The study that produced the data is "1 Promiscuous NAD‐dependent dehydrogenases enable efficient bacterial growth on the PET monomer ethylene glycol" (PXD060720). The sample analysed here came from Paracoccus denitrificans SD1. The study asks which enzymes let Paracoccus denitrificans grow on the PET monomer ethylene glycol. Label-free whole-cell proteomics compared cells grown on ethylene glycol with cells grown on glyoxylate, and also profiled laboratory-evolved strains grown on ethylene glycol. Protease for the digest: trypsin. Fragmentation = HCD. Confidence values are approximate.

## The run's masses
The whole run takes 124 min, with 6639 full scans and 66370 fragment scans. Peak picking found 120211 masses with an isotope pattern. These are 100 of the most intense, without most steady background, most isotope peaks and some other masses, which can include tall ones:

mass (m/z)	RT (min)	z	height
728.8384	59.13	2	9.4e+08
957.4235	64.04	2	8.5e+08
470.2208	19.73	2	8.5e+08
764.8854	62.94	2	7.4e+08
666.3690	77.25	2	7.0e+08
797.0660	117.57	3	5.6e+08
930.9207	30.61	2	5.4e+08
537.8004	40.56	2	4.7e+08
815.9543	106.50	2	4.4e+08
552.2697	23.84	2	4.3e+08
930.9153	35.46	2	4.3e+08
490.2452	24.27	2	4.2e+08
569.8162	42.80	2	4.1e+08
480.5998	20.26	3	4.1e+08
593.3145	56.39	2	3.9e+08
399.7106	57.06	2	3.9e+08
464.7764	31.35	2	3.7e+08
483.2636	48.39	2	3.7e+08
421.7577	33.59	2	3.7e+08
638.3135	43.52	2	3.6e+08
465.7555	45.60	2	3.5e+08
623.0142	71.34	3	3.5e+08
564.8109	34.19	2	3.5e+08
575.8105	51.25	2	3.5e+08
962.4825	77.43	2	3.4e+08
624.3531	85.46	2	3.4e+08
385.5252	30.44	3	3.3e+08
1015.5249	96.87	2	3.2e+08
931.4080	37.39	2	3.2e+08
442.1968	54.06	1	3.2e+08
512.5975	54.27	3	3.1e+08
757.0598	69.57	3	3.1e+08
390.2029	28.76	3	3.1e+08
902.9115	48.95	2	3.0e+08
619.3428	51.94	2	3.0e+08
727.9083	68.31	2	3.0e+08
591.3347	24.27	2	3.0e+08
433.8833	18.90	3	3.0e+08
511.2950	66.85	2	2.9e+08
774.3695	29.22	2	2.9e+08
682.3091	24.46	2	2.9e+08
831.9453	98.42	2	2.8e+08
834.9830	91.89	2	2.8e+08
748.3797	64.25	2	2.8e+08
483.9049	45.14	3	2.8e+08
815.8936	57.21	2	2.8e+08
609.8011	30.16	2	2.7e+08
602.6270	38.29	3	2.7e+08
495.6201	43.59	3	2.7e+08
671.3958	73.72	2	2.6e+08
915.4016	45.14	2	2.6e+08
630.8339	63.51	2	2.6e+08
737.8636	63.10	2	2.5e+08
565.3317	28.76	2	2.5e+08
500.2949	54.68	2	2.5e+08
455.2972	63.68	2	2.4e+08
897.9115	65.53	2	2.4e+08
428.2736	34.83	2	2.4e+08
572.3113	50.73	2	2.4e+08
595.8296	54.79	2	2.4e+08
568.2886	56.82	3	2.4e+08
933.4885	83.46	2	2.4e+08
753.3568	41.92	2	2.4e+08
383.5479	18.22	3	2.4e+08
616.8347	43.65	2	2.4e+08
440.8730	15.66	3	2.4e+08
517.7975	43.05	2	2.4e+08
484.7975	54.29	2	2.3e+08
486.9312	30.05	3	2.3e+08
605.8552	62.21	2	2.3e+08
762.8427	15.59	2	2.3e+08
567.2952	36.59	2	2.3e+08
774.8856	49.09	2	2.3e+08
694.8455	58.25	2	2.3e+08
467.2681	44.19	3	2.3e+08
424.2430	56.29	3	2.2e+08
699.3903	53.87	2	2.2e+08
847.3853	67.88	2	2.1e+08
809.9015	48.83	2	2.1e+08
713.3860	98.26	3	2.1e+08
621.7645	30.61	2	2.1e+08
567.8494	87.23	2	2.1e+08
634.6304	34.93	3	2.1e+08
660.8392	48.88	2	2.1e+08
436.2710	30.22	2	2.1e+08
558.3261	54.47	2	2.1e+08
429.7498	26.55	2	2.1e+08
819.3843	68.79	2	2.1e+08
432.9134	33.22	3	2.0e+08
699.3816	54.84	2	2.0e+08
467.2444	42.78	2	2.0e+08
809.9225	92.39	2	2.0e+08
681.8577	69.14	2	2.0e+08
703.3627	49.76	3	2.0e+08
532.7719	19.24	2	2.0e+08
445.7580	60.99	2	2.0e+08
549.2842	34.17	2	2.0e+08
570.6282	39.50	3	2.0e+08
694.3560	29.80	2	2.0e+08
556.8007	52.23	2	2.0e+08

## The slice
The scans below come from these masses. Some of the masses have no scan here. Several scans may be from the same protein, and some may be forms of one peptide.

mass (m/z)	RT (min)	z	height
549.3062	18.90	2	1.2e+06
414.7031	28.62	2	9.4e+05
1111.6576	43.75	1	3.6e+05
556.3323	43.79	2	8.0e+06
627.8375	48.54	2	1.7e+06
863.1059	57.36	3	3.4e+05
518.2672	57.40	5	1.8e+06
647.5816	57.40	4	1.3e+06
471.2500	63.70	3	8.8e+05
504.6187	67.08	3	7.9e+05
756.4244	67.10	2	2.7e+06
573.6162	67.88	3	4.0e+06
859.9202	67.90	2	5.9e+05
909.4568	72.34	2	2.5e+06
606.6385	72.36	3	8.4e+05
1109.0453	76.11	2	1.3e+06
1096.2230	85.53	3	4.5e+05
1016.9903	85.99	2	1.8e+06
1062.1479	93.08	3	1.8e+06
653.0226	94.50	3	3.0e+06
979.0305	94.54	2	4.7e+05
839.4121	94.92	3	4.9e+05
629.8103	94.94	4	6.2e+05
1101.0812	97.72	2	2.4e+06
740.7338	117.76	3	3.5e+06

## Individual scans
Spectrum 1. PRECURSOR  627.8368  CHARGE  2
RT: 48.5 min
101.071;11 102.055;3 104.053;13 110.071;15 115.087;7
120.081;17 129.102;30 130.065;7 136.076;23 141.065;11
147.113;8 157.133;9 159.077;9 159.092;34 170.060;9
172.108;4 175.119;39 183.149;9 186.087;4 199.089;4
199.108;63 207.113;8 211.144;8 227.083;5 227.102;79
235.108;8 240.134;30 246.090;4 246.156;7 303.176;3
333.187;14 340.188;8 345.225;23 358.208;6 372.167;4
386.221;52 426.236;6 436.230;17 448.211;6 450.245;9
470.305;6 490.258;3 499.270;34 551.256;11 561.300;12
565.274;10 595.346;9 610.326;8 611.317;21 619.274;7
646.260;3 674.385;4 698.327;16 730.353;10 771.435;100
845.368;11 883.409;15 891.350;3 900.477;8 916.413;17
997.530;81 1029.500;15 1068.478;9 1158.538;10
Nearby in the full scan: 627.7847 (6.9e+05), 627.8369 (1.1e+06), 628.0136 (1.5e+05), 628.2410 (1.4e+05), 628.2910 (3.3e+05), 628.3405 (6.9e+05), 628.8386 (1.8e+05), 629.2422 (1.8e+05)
First choice: GTVPEPLLDSAR (prob. 99%)
Assigned peaks: {"E immonium": 102.055, "b2-H2O": 141.065, "b2": 159.077, "y1": 175.119, "b3-H2O": 240.134, "y2": 246.156, "y3": 333.187, "internal-EPL": 340.188, "y7(2+)": 386.221, "y4": 448.211, "y9-H2O(2+)": 490.258, "y9(2+)": 499.270, "y5": 561.300, "y6": 674.385, "y7": 771.435, "y8": 900.477, "y9": 997.530}

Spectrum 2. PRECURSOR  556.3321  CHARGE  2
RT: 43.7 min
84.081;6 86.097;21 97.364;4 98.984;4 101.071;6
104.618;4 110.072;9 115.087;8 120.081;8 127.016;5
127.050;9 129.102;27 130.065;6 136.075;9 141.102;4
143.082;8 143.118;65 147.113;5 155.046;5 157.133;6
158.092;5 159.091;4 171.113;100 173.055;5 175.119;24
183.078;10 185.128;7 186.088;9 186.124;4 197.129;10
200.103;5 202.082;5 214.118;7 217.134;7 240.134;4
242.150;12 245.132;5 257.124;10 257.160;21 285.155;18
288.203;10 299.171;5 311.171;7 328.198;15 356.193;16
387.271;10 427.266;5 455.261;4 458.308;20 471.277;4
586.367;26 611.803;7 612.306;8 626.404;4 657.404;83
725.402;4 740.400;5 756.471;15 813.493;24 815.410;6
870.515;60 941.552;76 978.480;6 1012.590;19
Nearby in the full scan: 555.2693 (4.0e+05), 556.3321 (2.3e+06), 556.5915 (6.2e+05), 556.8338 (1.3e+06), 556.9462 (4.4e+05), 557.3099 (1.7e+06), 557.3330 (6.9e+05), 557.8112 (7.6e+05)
First choice: VAAGGVAQAVLR (prob. 99%)
Assigned peaks: {"L/I immonium": 86.097, "Q immonium": 101.071, "internal-AA-CO": 115.087, "internal-AA": 143.082, "a2": 143.118, "y1-NH3": 158.092, "b2": 171.113, "y1": 175.119, "internal-AGG": 186.088, "internal-AQ": 200.103, "internal-GGV": 214.118, "b3": 242.150, "internal-AAGG": 257.124, "internal-AGGV": 285.155, "y2": 288.203, "b4": 299.171, "a5": 328.198, "b5": 356.193, "y3": 387.271, "a6": 427.266, "b6": 455.261, "y4": 458.308, "y10(2+)": 471.277, "y5": 586.367, "y6": 657.404, "y7": 756.471, "y8": 813.493, "y9": 870.515, "y10": 941.552, "y11": 1012.590}

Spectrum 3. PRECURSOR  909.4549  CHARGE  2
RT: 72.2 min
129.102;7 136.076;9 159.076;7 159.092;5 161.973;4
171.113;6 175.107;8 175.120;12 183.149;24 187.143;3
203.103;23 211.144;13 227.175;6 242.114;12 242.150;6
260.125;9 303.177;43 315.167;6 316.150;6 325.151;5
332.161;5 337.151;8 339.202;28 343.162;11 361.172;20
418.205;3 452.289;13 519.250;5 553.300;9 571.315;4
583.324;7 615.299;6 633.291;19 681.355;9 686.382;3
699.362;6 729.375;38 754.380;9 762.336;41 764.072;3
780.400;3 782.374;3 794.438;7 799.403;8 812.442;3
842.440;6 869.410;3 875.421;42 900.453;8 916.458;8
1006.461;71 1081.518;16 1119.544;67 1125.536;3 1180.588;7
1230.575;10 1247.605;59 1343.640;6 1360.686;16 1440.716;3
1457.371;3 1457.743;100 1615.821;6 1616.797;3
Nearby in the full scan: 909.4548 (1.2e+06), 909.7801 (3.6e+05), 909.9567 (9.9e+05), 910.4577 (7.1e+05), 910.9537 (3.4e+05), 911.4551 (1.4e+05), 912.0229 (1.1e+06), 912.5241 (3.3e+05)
First choice: TTGTPIQLMIENTDQR (prob. 99%)
Assigned peaks: {"internal-TG": 159.076, "a2": 175.107, "y1": 175.120, "internal-PI-CO": 183.149, "b2": 203.103, "internal-PI": 211.144, "b3-H2O": 242.114, "internal-IQ": 242.150, "b3": 260.125, "y2": 303.177, "internal-PIQ": 339.202, "b4-H2O": 343.162, "b4": 361.172, "y3": 418.205, "internal-PIQL": 452.289, "y4": 519.250, "b6-H2O": 553.300, "b6": 571.315, "internal-PIQLM": 583.324, "y10-H2O(2+)": 615.299, "y5": 633.291, "b7-H2O": 681.355, "b7": 699.362, "y12(2+)": 729.375, "y6": 762.336, "b8-H2O": 794.438, "y14-H2O(2+)": 799.403, "b8": 812.442, "y7": 875.421, "parent-H2O(2+)": 900.453, "y8": 1006.461, "y9": 1119.544, "y10-NH3": 1230.575, "y10": 1247.605, "y11": 1360.686, "y12-NH3": 1440.716, "y12": 1457.743, "y14": 1615.821}

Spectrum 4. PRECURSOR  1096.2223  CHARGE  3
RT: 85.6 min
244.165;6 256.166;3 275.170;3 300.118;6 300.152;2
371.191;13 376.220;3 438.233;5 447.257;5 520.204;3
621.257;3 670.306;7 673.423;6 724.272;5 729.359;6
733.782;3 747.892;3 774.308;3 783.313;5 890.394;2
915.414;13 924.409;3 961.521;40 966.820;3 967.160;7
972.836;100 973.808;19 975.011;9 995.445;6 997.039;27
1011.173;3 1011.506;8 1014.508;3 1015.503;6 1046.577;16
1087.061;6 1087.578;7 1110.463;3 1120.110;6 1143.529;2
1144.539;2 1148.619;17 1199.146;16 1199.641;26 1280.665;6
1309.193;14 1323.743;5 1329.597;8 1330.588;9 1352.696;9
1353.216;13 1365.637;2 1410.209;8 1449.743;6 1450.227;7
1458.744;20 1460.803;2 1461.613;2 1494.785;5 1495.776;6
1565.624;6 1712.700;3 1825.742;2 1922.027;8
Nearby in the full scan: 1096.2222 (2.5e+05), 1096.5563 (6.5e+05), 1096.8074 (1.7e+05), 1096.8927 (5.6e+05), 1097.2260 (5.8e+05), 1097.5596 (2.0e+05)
First choice: no peptide assigned
Several fragments fit a peptide of similar m/z: ALADPNSGYTGFVAPGNQILERPEDIIATGAK, charge 3, m/z 1095.90; its peaks: b3 256.166, y3 275.170, b4 371.191, y4 376.220, y5 447.257, y7 673.423, y18 1922.027

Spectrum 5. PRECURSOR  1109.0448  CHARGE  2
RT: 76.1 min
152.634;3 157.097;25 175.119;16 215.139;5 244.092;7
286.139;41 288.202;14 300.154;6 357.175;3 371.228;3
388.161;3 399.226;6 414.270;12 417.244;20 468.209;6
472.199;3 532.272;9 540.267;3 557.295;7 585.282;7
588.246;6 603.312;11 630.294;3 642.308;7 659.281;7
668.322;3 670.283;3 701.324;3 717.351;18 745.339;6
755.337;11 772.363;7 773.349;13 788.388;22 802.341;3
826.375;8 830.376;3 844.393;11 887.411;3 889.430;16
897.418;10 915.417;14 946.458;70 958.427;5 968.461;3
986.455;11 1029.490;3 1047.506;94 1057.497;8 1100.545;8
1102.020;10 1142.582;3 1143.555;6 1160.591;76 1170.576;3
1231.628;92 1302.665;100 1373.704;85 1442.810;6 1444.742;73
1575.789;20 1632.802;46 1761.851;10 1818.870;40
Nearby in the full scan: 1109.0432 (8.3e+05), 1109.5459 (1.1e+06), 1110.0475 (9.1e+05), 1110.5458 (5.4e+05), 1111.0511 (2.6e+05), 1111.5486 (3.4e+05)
First choice: GVEIGEGMAAAALTGTANADEIR (prob. 99%)
Assigned peaks: {"b2": 157.097, "y1": 175.119, "internal-LT": 215.139, "internal-GEG": 244.092, "b3": 286.139, "y2": 288.202, "internal-EIG": 300.154, "internal-IGEG": 357.175, "a4": 371.228, "b4": 399.226, "y3": 417.244, "y4": 532.272, "a6": 557.295, "b6": 585.282, "y5": 603.312, "b7": 642.308, "y6": 717.351, "b8-H2O": 755.337, "b8": 773.349, "y7": 788.388, "b9-H2O": 826.375, "b9": 844.393, "y8": 889.430, "b10-H2O": 897.418, "b10": 915.417, "y9": 946.458, "b11-H2O": 968.461, "b11": 986.455, "y10-H2O": 1029.490, "y10": 1047.506, "b12": 1057.497, "y11-H2O": 1142.582, "y11-NH3": 1143.555, "y11": 1160.591, "b13": 1170.576, "y12": 1231.628, "y13": 1302.665, "y14": 1373.704, "y15": 1444.742, "y16": 1575.789, "y17": 1632.802, "y18": 1761.851, "y19": 1818.870}

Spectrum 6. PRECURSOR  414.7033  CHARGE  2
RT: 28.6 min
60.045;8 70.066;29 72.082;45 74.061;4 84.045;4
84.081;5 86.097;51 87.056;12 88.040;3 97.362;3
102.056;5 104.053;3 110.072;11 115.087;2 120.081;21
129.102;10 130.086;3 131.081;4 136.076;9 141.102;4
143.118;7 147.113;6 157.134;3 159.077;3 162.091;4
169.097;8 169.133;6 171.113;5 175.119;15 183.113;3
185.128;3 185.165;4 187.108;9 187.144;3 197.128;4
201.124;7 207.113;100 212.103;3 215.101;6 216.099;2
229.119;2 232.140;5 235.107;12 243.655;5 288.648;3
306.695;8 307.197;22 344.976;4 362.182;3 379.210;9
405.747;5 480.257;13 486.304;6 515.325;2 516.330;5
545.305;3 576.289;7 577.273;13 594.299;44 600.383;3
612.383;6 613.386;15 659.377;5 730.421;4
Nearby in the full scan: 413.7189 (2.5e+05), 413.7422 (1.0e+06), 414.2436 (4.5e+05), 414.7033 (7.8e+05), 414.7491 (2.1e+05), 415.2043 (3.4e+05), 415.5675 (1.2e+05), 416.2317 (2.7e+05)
First choice: SFNTFGR (prob. 99%)
Assigned peaks: {"a1": 60.045, "T immonium": 74.061, "N immonium": 87.056, "F immonium": 120.081, "y1": 175.119, "a2": 207.113, "y2": 232.140, "b2": 235.107, "y5-H2O(2+)": 288.648, "y3-NH3": 362.182, "y3": 379.210, "y4": 480.257, "y5-H2O": 576.289, "y5-NH3": 577.273, "y5": 594.299}

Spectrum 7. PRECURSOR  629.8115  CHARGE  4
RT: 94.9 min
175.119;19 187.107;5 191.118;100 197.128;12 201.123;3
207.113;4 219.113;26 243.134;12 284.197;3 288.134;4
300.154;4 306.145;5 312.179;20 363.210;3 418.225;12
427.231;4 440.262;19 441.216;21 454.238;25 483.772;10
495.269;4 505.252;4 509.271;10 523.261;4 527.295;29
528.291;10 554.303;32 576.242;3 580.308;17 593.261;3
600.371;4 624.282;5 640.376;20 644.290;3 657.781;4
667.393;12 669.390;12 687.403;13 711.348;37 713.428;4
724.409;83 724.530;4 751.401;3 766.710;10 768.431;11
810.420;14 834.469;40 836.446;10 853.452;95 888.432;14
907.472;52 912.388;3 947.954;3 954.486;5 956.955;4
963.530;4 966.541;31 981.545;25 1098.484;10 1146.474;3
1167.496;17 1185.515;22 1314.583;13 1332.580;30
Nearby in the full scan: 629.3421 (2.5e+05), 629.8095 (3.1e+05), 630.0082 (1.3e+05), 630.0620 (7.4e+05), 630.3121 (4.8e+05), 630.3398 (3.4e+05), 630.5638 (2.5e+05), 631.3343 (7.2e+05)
First choice: AFSVQAHPEFSDSFIEGLIEHR (prob. 99%)
Assigned peaks: {"y1": 175.119, "internal-SV": 187.107, "a2": 191.118, "b2": 219.113, "internal-IE": 243.134, "internal-GLI": 284.197, "b3-H2O": 288.134, "internal-IEG": 300.154, "b3": 306.145, "y2": 312.179, "y7-H2O(2+)": 418.225, "y7(2+)": 427.231, "y3": 441.216, "y8(2+)": 483.772, "y4": 554.303, "y5": 667.393, "y6": 724.409, "y20(3+)": 766.710, "y7": 853.452, "y15(2+)": 888.432, "y16-H2O(2+)": 947.954, "y16(2+)": 956.955, "y8": 966.541}

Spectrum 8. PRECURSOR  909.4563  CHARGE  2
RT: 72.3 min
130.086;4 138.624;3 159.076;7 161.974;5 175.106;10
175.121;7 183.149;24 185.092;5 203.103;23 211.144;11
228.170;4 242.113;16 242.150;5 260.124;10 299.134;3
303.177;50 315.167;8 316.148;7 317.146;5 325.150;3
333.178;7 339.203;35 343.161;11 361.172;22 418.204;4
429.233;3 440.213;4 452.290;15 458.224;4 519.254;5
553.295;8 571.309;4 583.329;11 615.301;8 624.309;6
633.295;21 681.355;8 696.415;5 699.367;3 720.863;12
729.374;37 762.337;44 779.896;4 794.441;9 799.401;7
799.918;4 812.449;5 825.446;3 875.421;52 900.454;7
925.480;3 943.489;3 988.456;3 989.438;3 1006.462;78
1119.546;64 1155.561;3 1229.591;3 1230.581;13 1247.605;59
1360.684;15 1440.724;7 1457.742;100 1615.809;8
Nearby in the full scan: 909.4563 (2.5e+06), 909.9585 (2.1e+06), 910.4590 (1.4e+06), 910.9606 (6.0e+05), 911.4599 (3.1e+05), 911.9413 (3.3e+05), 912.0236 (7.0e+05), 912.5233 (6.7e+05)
Same precursor as scan 3 and at about the same time. Recurring here: that scan's y7, y8, y9, y10, y11, y12, y12(2+) and y14.
First choice: TTGTPIQLMIENTDQR (prob. 99%)
Assigned peaks: {"internal-TG": 159.076, "a2": 175.106, "y1": 175.121, "internal-PI-CO": 183.149, "b2-H2O": 185.092, "b2": 203.103, "internal-PI": 211.144, "b3-H2O": 242.113, "internal-IQ": 242.150, "b3": 260.124, "y2": 303.177, "a4": 333.178, "internal-PIQ": 339.203, "b4-H2O": 343.161, "b4": 361.172, "y3": 418.204, "b5-H2O": 440.213, "internal-PIQL": 452.290, "b5": 458.224, "y4": 519.254, "b6-H2O": 553.295, "b6": 571.309, "internal-PIQLM": 583.329, "y10-H2O(2+)": 615.301, "y10(2+)": 624.309, "y5": 633.295, "b7-H2O": 681.355, "internal-PIQLMI": 696.415, "b7": 699.367, "y12-NH3(2+)": 720.863, "y12(2+)": 729.374, "y6": 762.337, "y13(2+)": 779.896, "b8-H2O": 794.441, "y14-H2O(2+)": 799.401, "b8": 812.449, "y7": 875.421, "parent-H2O(2+)": 900.454, "b9-H2O": 925.480, "b9": 943.489, "y8-H2O": 988.456, "y8-NH3": 989.438, "y8": 1006.462, "y9": 1119.546, "y10-H2O": 1229.591, "y10-NH3": 1230.581, "y10": 1247.605, "y11": 1360.684, "y12-NH3": 1440.724, "y12": 1457.742, "y14": 1615.809}

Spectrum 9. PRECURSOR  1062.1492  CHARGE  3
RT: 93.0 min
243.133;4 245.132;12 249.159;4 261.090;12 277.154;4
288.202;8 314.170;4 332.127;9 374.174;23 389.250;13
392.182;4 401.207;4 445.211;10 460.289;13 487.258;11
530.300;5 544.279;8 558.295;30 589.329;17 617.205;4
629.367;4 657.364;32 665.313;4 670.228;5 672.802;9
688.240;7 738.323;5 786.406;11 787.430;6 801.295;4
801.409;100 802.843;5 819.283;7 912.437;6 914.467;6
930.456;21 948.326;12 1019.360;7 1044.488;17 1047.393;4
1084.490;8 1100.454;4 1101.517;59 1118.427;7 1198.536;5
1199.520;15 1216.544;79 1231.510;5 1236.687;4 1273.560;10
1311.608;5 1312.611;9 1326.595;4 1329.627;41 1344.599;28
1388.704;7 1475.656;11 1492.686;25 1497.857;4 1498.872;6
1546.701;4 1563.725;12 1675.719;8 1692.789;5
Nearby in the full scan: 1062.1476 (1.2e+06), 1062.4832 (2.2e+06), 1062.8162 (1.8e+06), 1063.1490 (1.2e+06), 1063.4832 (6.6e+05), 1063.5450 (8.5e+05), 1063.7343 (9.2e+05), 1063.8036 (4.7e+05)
First choice: not identified

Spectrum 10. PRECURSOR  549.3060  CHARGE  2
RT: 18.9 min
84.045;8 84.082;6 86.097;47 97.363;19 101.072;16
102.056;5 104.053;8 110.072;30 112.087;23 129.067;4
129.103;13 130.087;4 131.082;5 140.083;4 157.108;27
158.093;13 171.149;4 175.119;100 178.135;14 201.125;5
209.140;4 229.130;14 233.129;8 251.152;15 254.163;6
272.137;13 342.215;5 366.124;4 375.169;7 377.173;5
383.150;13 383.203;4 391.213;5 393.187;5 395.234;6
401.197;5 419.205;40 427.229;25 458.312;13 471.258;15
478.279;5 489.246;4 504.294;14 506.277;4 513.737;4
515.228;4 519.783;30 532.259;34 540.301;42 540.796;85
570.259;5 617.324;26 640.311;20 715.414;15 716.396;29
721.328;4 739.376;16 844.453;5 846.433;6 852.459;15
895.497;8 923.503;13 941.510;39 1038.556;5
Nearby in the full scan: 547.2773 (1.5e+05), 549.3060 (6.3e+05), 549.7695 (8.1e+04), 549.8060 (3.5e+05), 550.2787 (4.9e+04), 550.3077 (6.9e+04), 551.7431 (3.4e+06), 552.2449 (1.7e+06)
First choice: RPEGAEVLAR (prob. 99%)
Assigned peaks: {"E-H2O immonium": 84.045, "L/I immonium": 86.097, "internal-GA-CO": 101.072, "E immonium": 102.056, "R-NH3 immonium": 112.087, "internal-GA": 129.067, "y1-H2O": 157.108, "y1-NH3": 158.093, "y1": 175.119, "y2-NH3": 229.130, "b2": 254.163, "y3-NH3": 342.215, "b3": 383.203, "y4": 458.312, "y9(2+)": 471.258, "parent-H2O(2+)": 540.301, "parent-NH3(2+)": 540.796, "b6": 640.311, "y7": 715.414, "b7": 739.376, "y8": 844.453, "b8": 852.459, "a9": 895.497, "b9": 923.503, "y9": 941.510}

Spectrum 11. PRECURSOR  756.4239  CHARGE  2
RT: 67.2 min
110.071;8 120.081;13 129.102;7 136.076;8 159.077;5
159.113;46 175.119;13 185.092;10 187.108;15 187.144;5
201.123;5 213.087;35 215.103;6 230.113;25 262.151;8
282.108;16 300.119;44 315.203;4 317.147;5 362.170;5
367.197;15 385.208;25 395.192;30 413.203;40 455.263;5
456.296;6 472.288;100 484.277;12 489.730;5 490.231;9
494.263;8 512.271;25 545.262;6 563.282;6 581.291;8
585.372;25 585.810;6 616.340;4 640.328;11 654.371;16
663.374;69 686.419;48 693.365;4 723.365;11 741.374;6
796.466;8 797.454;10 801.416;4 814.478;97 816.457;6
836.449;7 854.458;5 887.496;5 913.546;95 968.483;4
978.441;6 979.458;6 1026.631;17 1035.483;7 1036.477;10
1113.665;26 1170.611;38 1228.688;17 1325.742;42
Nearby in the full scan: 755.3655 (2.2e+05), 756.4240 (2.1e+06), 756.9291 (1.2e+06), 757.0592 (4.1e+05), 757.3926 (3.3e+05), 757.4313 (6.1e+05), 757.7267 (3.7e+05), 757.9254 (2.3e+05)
First choice: SVPDSIVQTIPISR (prob. 99%)
Assigned peaks: {"a2": 159.113, "y1": 175.119, "internal-PD-CO": 185.092, "b2": 187.108, "internal-SI": 201.123, "internal-PD": 213.087, "internal-QT": 230.113, "y2": 262.151, "internal-PDS-H2O": 282.108, "internal-PDS": 300.119, "internal-PDSI": 413.203, "y4-NH3": 455.263, "y4": 472.288, "internal-PDSIV": 512.271, "b6-H2O": 581.291, "y5": 585.372, "internal-PDSIVQ": 640.328, "y12-H2O(2+)": 654.371, "y12(2+)": 663.374, "y6": 686.419, "y7-H2O": 796.466, "y7-NH3": 797.454, "y7": 814.478, "y8": 913.546, "y9": 1026.631, "y10": 1113.665, "y11": 1228.688, "y12": 1325.742}

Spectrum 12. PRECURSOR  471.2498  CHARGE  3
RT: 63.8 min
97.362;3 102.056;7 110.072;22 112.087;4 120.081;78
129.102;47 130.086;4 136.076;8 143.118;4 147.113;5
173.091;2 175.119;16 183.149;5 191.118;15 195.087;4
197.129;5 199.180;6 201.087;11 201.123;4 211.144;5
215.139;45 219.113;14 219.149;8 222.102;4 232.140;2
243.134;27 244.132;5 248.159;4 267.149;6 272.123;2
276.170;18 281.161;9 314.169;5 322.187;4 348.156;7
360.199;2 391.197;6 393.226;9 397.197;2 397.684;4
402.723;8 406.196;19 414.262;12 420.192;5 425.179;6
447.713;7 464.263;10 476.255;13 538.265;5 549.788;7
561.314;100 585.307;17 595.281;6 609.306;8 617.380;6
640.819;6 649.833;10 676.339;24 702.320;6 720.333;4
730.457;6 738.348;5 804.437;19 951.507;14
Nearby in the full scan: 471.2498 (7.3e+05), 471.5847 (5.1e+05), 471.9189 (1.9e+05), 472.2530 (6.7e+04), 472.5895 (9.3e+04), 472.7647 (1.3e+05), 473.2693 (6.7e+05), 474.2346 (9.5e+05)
First choice: IEAFFKDPAAFR (prob. 99%)
Assigned peaks: {"E immonium": 102.056, "R-NH3 immonium": 112.087, "F immonium": 120.081, "internal-EA-CO": 173.091, "y1": 175.119, "internal-AF-CO": 191.118, "internal-EA": 201.087, "a2": 215.139, "internal-AF": 219.113, "b2": 243.134, "internal-FK": 276.170, "y5(2+)": 281.161, "b3": 314.169, "y2": 322.187, "internal-EAF": 348.156, "b6-NH3(2+)": 360.199, "internal-FKD": 391.197, "y3": 393.226, "y7(2+)": 402.723, "y4": 464.263, "y8(2+)": 476.255, "internal-FFKD": 538.265, "y9(2+)": 549.788, "y5": 561.314, "y10(2+)": 585.307, "y11-H2O(2+)": 640.819, "y11(2+)": 649.833, "y6": 676.339, "y7": 804.437, "y8": 951.507}

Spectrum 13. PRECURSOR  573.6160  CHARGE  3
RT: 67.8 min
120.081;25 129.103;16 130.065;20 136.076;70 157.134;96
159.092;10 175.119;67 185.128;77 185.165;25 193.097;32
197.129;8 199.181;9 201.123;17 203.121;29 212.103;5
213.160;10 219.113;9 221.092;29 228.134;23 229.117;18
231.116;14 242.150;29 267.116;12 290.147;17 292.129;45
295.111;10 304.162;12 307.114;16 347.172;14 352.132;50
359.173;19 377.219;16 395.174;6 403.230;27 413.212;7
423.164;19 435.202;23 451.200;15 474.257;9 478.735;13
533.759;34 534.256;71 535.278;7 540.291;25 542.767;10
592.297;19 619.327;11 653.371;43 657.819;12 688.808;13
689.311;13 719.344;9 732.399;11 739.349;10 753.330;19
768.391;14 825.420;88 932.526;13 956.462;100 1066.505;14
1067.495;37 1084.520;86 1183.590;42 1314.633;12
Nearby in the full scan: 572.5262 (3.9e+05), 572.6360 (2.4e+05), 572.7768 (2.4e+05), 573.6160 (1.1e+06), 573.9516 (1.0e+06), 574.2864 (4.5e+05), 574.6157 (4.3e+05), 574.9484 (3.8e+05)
First choice: IAGYMVQMGDLHLDR (prob. 99%)
Assigned peaks: {"Y immonium": 136.076, "a2": 157.134, "y1": 175.119, "b2": 185.128, "internal-GY-CO": 193.097, "internal-DL-CO": 201.123, "internal-MV-CO": 203.121, "internal-GY": 221.092, "internal-VQ": 228.134, "internal-DL": 229.117, "internal-MV": 231.116, "b3": 242.150, "internal-YM-CO": 267.116, "y2": 290.147, "internal-AGY": 292.129, "internal-YM": 295.111, "internal-GYM": 352.132, "internal-MVQ": 359.173, "y3": 403.230, "y7(2+)": 413.212, "internal-GYMV": 451.200, "y8(2+)": 478.735, "y9-H2O(2+)": 533.759, "y9-NH3(2+)": 534.256, "y4": 540.291, "y9(2+)": 542.767, "y10(2+)": 592.297, "y5": 653.371, "y11(2+)": 657.819, "y12(2+)": 739.349, "y7": 825.420, "y8": 956.462, "y9-H2O": 1066.505, "y9-NH3": 1067.495, "y9": 1084.520, "y10": 1183.590, "y11": 1314.633}

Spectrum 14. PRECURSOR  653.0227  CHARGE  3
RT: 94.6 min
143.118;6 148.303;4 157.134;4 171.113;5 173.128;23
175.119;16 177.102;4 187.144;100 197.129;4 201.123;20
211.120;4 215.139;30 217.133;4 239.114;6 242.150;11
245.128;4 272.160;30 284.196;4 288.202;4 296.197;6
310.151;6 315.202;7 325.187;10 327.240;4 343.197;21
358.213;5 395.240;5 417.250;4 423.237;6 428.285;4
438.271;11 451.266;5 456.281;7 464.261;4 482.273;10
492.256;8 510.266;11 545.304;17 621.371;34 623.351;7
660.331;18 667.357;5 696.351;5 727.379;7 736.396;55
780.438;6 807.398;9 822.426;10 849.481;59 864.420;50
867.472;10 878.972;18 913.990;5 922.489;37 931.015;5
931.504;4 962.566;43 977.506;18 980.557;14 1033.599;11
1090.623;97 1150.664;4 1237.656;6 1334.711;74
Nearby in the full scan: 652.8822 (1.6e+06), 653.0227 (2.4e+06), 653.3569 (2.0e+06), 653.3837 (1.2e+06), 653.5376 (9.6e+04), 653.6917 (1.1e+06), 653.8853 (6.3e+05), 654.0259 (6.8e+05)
First choice: ISLATHPFLLGFDQLER (prob. 99%)
Assigned peaks: {"internal-LG-CO": 143.118, "internal-LG": 171.113, "a2": 173.128, "y1": 175.119, "b2": 201.123, "internal-TH-CO": 211.120, "internal-PF-CO": 217.133, "internal-TH": 239.114, "internal-QL": 242.150, "internal-PF": 245.128, "internal-SLA": 272.160, "internal-LLG": 284.196, "b3-H2O": 296.197, "internal-ATH": 310.151, "internal-PFL": 358.213, "y3": 417.250, "internal-LATH": 423.237, "y4": 545.304, "b6": 623.351, "y5": 660.331, "y12-H2O(2+)": 727.379, "y6": 807.398, "y14(2+)": 822.426, "y7": 864.420, "b8": 867.472, "y15(2+)": 878.972, "y16(2+)": 922.489, "y8": 977.506, "b9": 980.557, "b11": 1150.664, "y10": 1237.656, "y11": 1334.711}

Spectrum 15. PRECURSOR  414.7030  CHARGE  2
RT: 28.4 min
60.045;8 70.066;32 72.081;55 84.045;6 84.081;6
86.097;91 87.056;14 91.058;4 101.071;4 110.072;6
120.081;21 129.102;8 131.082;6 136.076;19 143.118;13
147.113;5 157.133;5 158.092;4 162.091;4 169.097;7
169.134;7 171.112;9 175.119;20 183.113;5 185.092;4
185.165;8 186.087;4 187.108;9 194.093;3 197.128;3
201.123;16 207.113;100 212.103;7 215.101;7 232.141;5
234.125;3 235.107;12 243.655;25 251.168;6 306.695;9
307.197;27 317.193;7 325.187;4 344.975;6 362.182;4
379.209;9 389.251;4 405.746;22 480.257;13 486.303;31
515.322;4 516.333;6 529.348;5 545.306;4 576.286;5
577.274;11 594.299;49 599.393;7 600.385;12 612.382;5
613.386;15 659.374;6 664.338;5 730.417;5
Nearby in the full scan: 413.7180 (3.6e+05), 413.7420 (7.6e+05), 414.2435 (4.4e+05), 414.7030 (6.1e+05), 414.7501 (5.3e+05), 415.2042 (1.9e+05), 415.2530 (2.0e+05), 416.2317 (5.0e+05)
Same precursor as scan 6 and at about the same time. Shared peaks include scan 6's b2, y1, y2, y3, y4 and y5.
First choice: SFNTFGR (prob. 99%)
Assigned peaks: {"a1": 60.045, "N immonium": 87.056, "F immonium": 120.081, "y1-NH3": 158.092, "y1": 175.119, "a2": 207.113, "y2": 232.141, "b2": 235.107, "y3-NH3": 362.182, "y3": 379.209, "y4": 480.257, "y5-H2O": 576.286, "y5-NH3": 577.274, "y5": 594.299}

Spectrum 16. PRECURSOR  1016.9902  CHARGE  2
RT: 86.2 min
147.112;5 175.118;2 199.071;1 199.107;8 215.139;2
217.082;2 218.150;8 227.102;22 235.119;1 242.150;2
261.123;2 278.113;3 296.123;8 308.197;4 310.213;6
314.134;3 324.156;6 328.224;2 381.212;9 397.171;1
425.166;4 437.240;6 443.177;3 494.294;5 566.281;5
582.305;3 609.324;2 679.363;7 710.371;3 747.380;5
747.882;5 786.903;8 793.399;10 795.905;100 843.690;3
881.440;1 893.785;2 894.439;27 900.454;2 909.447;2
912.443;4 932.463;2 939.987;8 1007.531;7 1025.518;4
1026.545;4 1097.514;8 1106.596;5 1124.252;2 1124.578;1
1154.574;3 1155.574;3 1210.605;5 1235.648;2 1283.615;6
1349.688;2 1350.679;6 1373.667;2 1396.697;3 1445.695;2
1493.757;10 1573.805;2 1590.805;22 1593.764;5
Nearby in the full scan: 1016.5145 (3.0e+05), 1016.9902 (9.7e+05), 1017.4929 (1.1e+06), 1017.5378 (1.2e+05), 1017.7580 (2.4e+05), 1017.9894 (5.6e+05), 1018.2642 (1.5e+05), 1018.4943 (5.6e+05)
First choice: none found
Several fragments fit a peptide of similar m/z: LTLLDQNEVITPNPYFR, charge 2, m/z 1017.04; its peaks: y1 175.118, b2 215.139, b3 328.224, y4 582.305, y6 793.399, y8 1007.531, b9 1026.545, y9 1106.596, y10 1235.648, y11 1349.688

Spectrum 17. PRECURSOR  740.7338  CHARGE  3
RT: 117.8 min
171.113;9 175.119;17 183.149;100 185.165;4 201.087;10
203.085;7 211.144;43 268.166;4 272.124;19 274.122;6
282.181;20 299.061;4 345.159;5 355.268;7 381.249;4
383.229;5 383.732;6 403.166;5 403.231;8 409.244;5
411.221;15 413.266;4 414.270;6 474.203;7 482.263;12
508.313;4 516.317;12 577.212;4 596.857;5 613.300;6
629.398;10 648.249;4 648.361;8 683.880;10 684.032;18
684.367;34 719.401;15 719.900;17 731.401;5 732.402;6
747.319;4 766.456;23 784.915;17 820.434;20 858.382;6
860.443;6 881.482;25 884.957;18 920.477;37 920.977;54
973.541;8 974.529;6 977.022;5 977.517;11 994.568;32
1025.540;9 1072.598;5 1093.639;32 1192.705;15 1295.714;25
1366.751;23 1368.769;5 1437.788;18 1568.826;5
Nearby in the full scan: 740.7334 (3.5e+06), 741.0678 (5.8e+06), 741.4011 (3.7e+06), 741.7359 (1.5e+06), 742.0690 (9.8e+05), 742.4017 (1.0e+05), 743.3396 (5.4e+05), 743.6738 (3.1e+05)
First choice: AVPIAEAMAACVVLDHLLLDR (prob. 90%)
Assigned peaks: {"b2": 171.113, "y1": 175.119, "internal-PI-CO": 183.149, "internal-AE": 201.087, "internal-AM": 203.085, "internal-PI": 211.144, "b3": 268.166, "internal-AEA": 272.124, "internal-AMA": 274.122, "internal-PIA": 282.181, "internal-AMAA": 345.159, "b4": 381.249, "y6(2+)": 383.732, "internal-AEAM": 403.166, "y3": 403.231, "internal-PIAE": 411.221, "internal-PIAEA": 482.263, "y4": 516.317, "y10(2+)": 596.857, "internal-PIAEAM": 613.300, "y5": 629.398, "y11(2+)": 648.361, "y12(2+)": 683.880, "y19(3+)": 684.032, "y19(3+) iso1": 684.367, "y13(2+)": 719.401, "y13(2+) iso1": 719.900, "y6": 766.456, "y14(2+)": 784.915, "y15(2+)": 820.434, "y7": 881.482, "y16(2+)": 884.957, "y17(2+)": 920.477, "y17(2+) iso1": 920.977, "y18(2+)": 977.022, "y18(2+) iso1": 977.517, "y8": 994.568, "y19(2+)": 1025.540, "y9": 1093.639, "y10": 1192.705, "y11": 1295.714, "y12": 1366.751, "y13": 1437.788, "y14": 1568.826}

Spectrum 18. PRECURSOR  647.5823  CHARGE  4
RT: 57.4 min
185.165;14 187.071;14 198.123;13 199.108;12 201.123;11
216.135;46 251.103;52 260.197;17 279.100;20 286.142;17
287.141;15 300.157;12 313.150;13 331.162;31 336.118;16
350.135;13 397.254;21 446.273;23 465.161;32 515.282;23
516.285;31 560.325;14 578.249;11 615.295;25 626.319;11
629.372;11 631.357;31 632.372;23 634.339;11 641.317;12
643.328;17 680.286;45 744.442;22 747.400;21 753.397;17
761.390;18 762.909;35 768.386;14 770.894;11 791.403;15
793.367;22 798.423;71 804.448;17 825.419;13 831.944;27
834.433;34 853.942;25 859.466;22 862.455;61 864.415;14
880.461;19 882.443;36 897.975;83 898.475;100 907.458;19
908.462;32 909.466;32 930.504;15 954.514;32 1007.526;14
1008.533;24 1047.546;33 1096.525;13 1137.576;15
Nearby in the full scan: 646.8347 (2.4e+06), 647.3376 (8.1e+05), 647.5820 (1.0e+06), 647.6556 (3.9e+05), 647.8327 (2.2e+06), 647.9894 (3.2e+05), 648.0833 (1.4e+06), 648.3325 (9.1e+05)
First choice: SKDYGEIAQAFRPGHADIAYHLK (prob. 99%)
Assigned peaks: {"internal-GE": 187.071, "b2-H2O": 198.123, "b2-NH3": 199.108, "b2": 216.135, "internal-DY-CO": 251.103, "y2": 260.197, "internal-DY": 279.100, "internal-GEI": 300.157, "b3-H2O": 313.150, "b3": 331.162, "internal-DYG": 336.118, "internal-YGE": 350.135, "y3": 397.254, "internal-DYGE": 465.161, "y4": 560.325, "b17(3+)": 615.295, "y5": 631.357, "parent-NH3(4+)": 643.328, "b6": 680.286, "y6": 744.442, "y13(2+)": 762.909, "y21(3+)": 791.403, "b7": 793.367, "y14(2+)": 798.423, "y15-NH3(2+)": 853.942, "y7": 859.466, "y15(2+)": 862.455, "b8": 864.415, "y16(2+)": 897.975, "y16(2+) iso1": 898.475, "y8": 930.504, "y17(2+)": 954.514, "y19(2+)": 1047.546}

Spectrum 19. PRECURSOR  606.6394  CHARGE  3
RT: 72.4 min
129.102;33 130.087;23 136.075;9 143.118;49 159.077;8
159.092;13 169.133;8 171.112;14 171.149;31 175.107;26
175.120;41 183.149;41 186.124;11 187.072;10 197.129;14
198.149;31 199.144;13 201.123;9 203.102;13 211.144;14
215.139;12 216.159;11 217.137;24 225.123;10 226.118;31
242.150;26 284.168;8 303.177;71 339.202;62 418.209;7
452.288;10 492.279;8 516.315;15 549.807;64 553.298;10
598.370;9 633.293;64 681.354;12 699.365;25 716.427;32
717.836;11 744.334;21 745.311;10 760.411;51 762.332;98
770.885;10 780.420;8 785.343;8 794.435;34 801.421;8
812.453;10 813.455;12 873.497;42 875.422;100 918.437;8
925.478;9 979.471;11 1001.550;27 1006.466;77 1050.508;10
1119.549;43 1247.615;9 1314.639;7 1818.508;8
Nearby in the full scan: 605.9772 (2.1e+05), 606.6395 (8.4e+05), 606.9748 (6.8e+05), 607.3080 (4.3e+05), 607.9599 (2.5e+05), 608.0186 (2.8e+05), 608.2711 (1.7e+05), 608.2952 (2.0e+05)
Same neutral mass as scan 3, in a different charge state and at about the same time. The peaks in common include that scan's y2, y3, y5, y6, y7, y8, y9 and y10.
First choice: TTGTPIQLMIENTDQR (prob. 99%)
Assigned peaks: {"internal-TG": 159.077, "a2": 175.107, "y1": 175.120, "internal-PI-CO": 183.149, "b2": 203.102, "internal-PI": 211.144, "internal-IQ": 242.150, "y2": 303.177, "internal-PIQ": 339.202, "y3": 418.209, "internal-PIQL": 452.288, "b6-H2O": 553.298, "y5": 633.293, "b7-H2O": 681.354, "b7": 699.365, "y6-H2O": 744.334, "y6-NH3": 745.311, "y6": 762.332, "y13-H2O(2+)": 770.885, "b8-H2O": 794.435, "b8": 812.453, "y7": 875.422, "b9-H2O": 925.478, "y8": 1006.466, "y9": 1119.549, "y10": 1247.615}

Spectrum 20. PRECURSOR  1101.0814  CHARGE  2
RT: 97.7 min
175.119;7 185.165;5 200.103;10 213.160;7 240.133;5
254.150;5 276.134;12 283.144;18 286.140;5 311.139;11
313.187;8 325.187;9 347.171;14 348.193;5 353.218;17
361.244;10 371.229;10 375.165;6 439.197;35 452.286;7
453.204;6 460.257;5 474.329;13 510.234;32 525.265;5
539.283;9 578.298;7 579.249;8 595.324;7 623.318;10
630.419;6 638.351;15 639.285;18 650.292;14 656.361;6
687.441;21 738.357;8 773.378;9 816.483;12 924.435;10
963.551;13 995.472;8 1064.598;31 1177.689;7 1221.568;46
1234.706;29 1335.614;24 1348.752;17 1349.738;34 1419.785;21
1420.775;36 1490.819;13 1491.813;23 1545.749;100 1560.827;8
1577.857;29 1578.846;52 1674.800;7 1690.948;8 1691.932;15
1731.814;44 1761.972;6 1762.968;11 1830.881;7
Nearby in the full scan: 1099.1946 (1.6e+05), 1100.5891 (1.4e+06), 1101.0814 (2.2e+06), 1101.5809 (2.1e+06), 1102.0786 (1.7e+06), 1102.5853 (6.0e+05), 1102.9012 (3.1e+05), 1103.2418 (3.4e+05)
First choice: unknown
Several fragments fit a peptide of similar m/z: VLGTVGEPINPEAWVWYDR, charge 2, m/z 1101.05; its peaks: y1 175.119, b2 213.160, b4 371.229, y4 639.285, b7 656.361, y5 738.357, y6 924.435, y7 995.472, y9 1221.568, y10 1335.614, y12 1545.749, y13 1674.800, y14 1731.814, y15 1830.881

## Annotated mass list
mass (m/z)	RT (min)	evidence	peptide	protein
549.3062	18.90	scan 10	RPEGAEVLAR	Glutamine amidotransferase class-I (A1B1V3)
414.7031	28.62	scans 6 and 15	SFNTFGR	aroC
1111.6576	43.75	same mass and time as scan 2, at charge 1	VAAGGVAQAVLR	aroC
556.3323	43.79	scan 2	VAAGGVAQAVLR	aroC
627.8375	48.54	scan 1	GTVPEPLLDSAR	Glutamine amidotransferase class-I (A1B1V3)
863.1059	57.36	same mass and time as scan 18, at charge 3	SKDYGEIAQAFRPGHADIAYHLK	aroC
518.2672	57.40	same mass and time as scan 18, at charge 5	SKDYGEIAQAFRPGHADIAYHLK	aroC
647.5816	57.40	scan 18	SKDYGEIAQAFRPGHADIAYHLK	aroC
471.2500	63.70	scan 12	IEAFFKDPAAFR	Glutamine amidotransferase class-I (A1B1V3)
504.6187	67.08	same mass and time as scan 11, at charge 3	SVPDSIVQTIPISR	Heat shock protein Hsp20 (A1B453)
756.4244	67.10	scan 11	SVPDSIVQTIPISR	Heat shock protein Hsp20 (A1B453)
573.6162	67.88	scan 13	IAGYMVQMGDLHLDR	aroC
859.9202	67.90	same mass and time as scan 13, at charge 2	IAGYMVQMGDLHLDR	aroC
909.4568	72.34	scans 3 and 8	TTGTPIQLMIENTDQR	aroC
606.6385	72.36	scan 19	TTGTPIQLMIENTDQR	aroC
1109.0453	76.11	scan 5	GVEIGEGMAAAALTGTANADEIR	aroC
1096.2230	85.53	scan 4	unknown	-
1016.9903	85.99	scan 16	unknown	-
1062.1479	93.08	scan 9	unknown	-
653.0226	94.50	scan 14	ISLATHPFLLGFDQLER	Heat shock protein Hsp20 (A1B453)
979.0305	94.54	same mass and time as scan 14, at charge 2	ISLATHPFLLGFDQLER	Heat shock protein Hsp20 (A1B453)
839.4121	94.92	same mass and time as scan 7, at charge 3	AFSVQAHPEFSDSFIEGLIEHR	Glutamine amidotransferase class-I (A1B1V3)
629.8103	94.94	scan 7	AFSVQAHPEFSDSFIEGLIEHR	Glutamine amidotransferase class-I (A1B1V3)
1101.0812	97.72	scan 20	unknown	-
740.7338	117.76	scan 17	AVPIAEAMAACVVLDHLLLDR	aroC

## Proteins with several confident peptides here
- Scans 1, 7, 10 and 12: 4 peptides of Glutamine amidotransferase class-I (Pden_1396, A1B1V3). These scans cover residues 142-151, 166-187, 190-201 and 217-228 of its 238 residues.
- Scans 2, 3, 5, 6, 8, 13, 15, 17, 18 and 19: 7 peptides of Chorismate synthase (aroC, A1BA52). These scans cover residues 2-8, 76-114, 135-146, 154-168, 245-267 and 335-355 of its 366 residues.
- Scans 11 and 14: 2 peptides of Heat shock protein Hsp20 (Pden_2205, A1B453). These scans cover residues 4-20 and 122-135 of its 136 residues.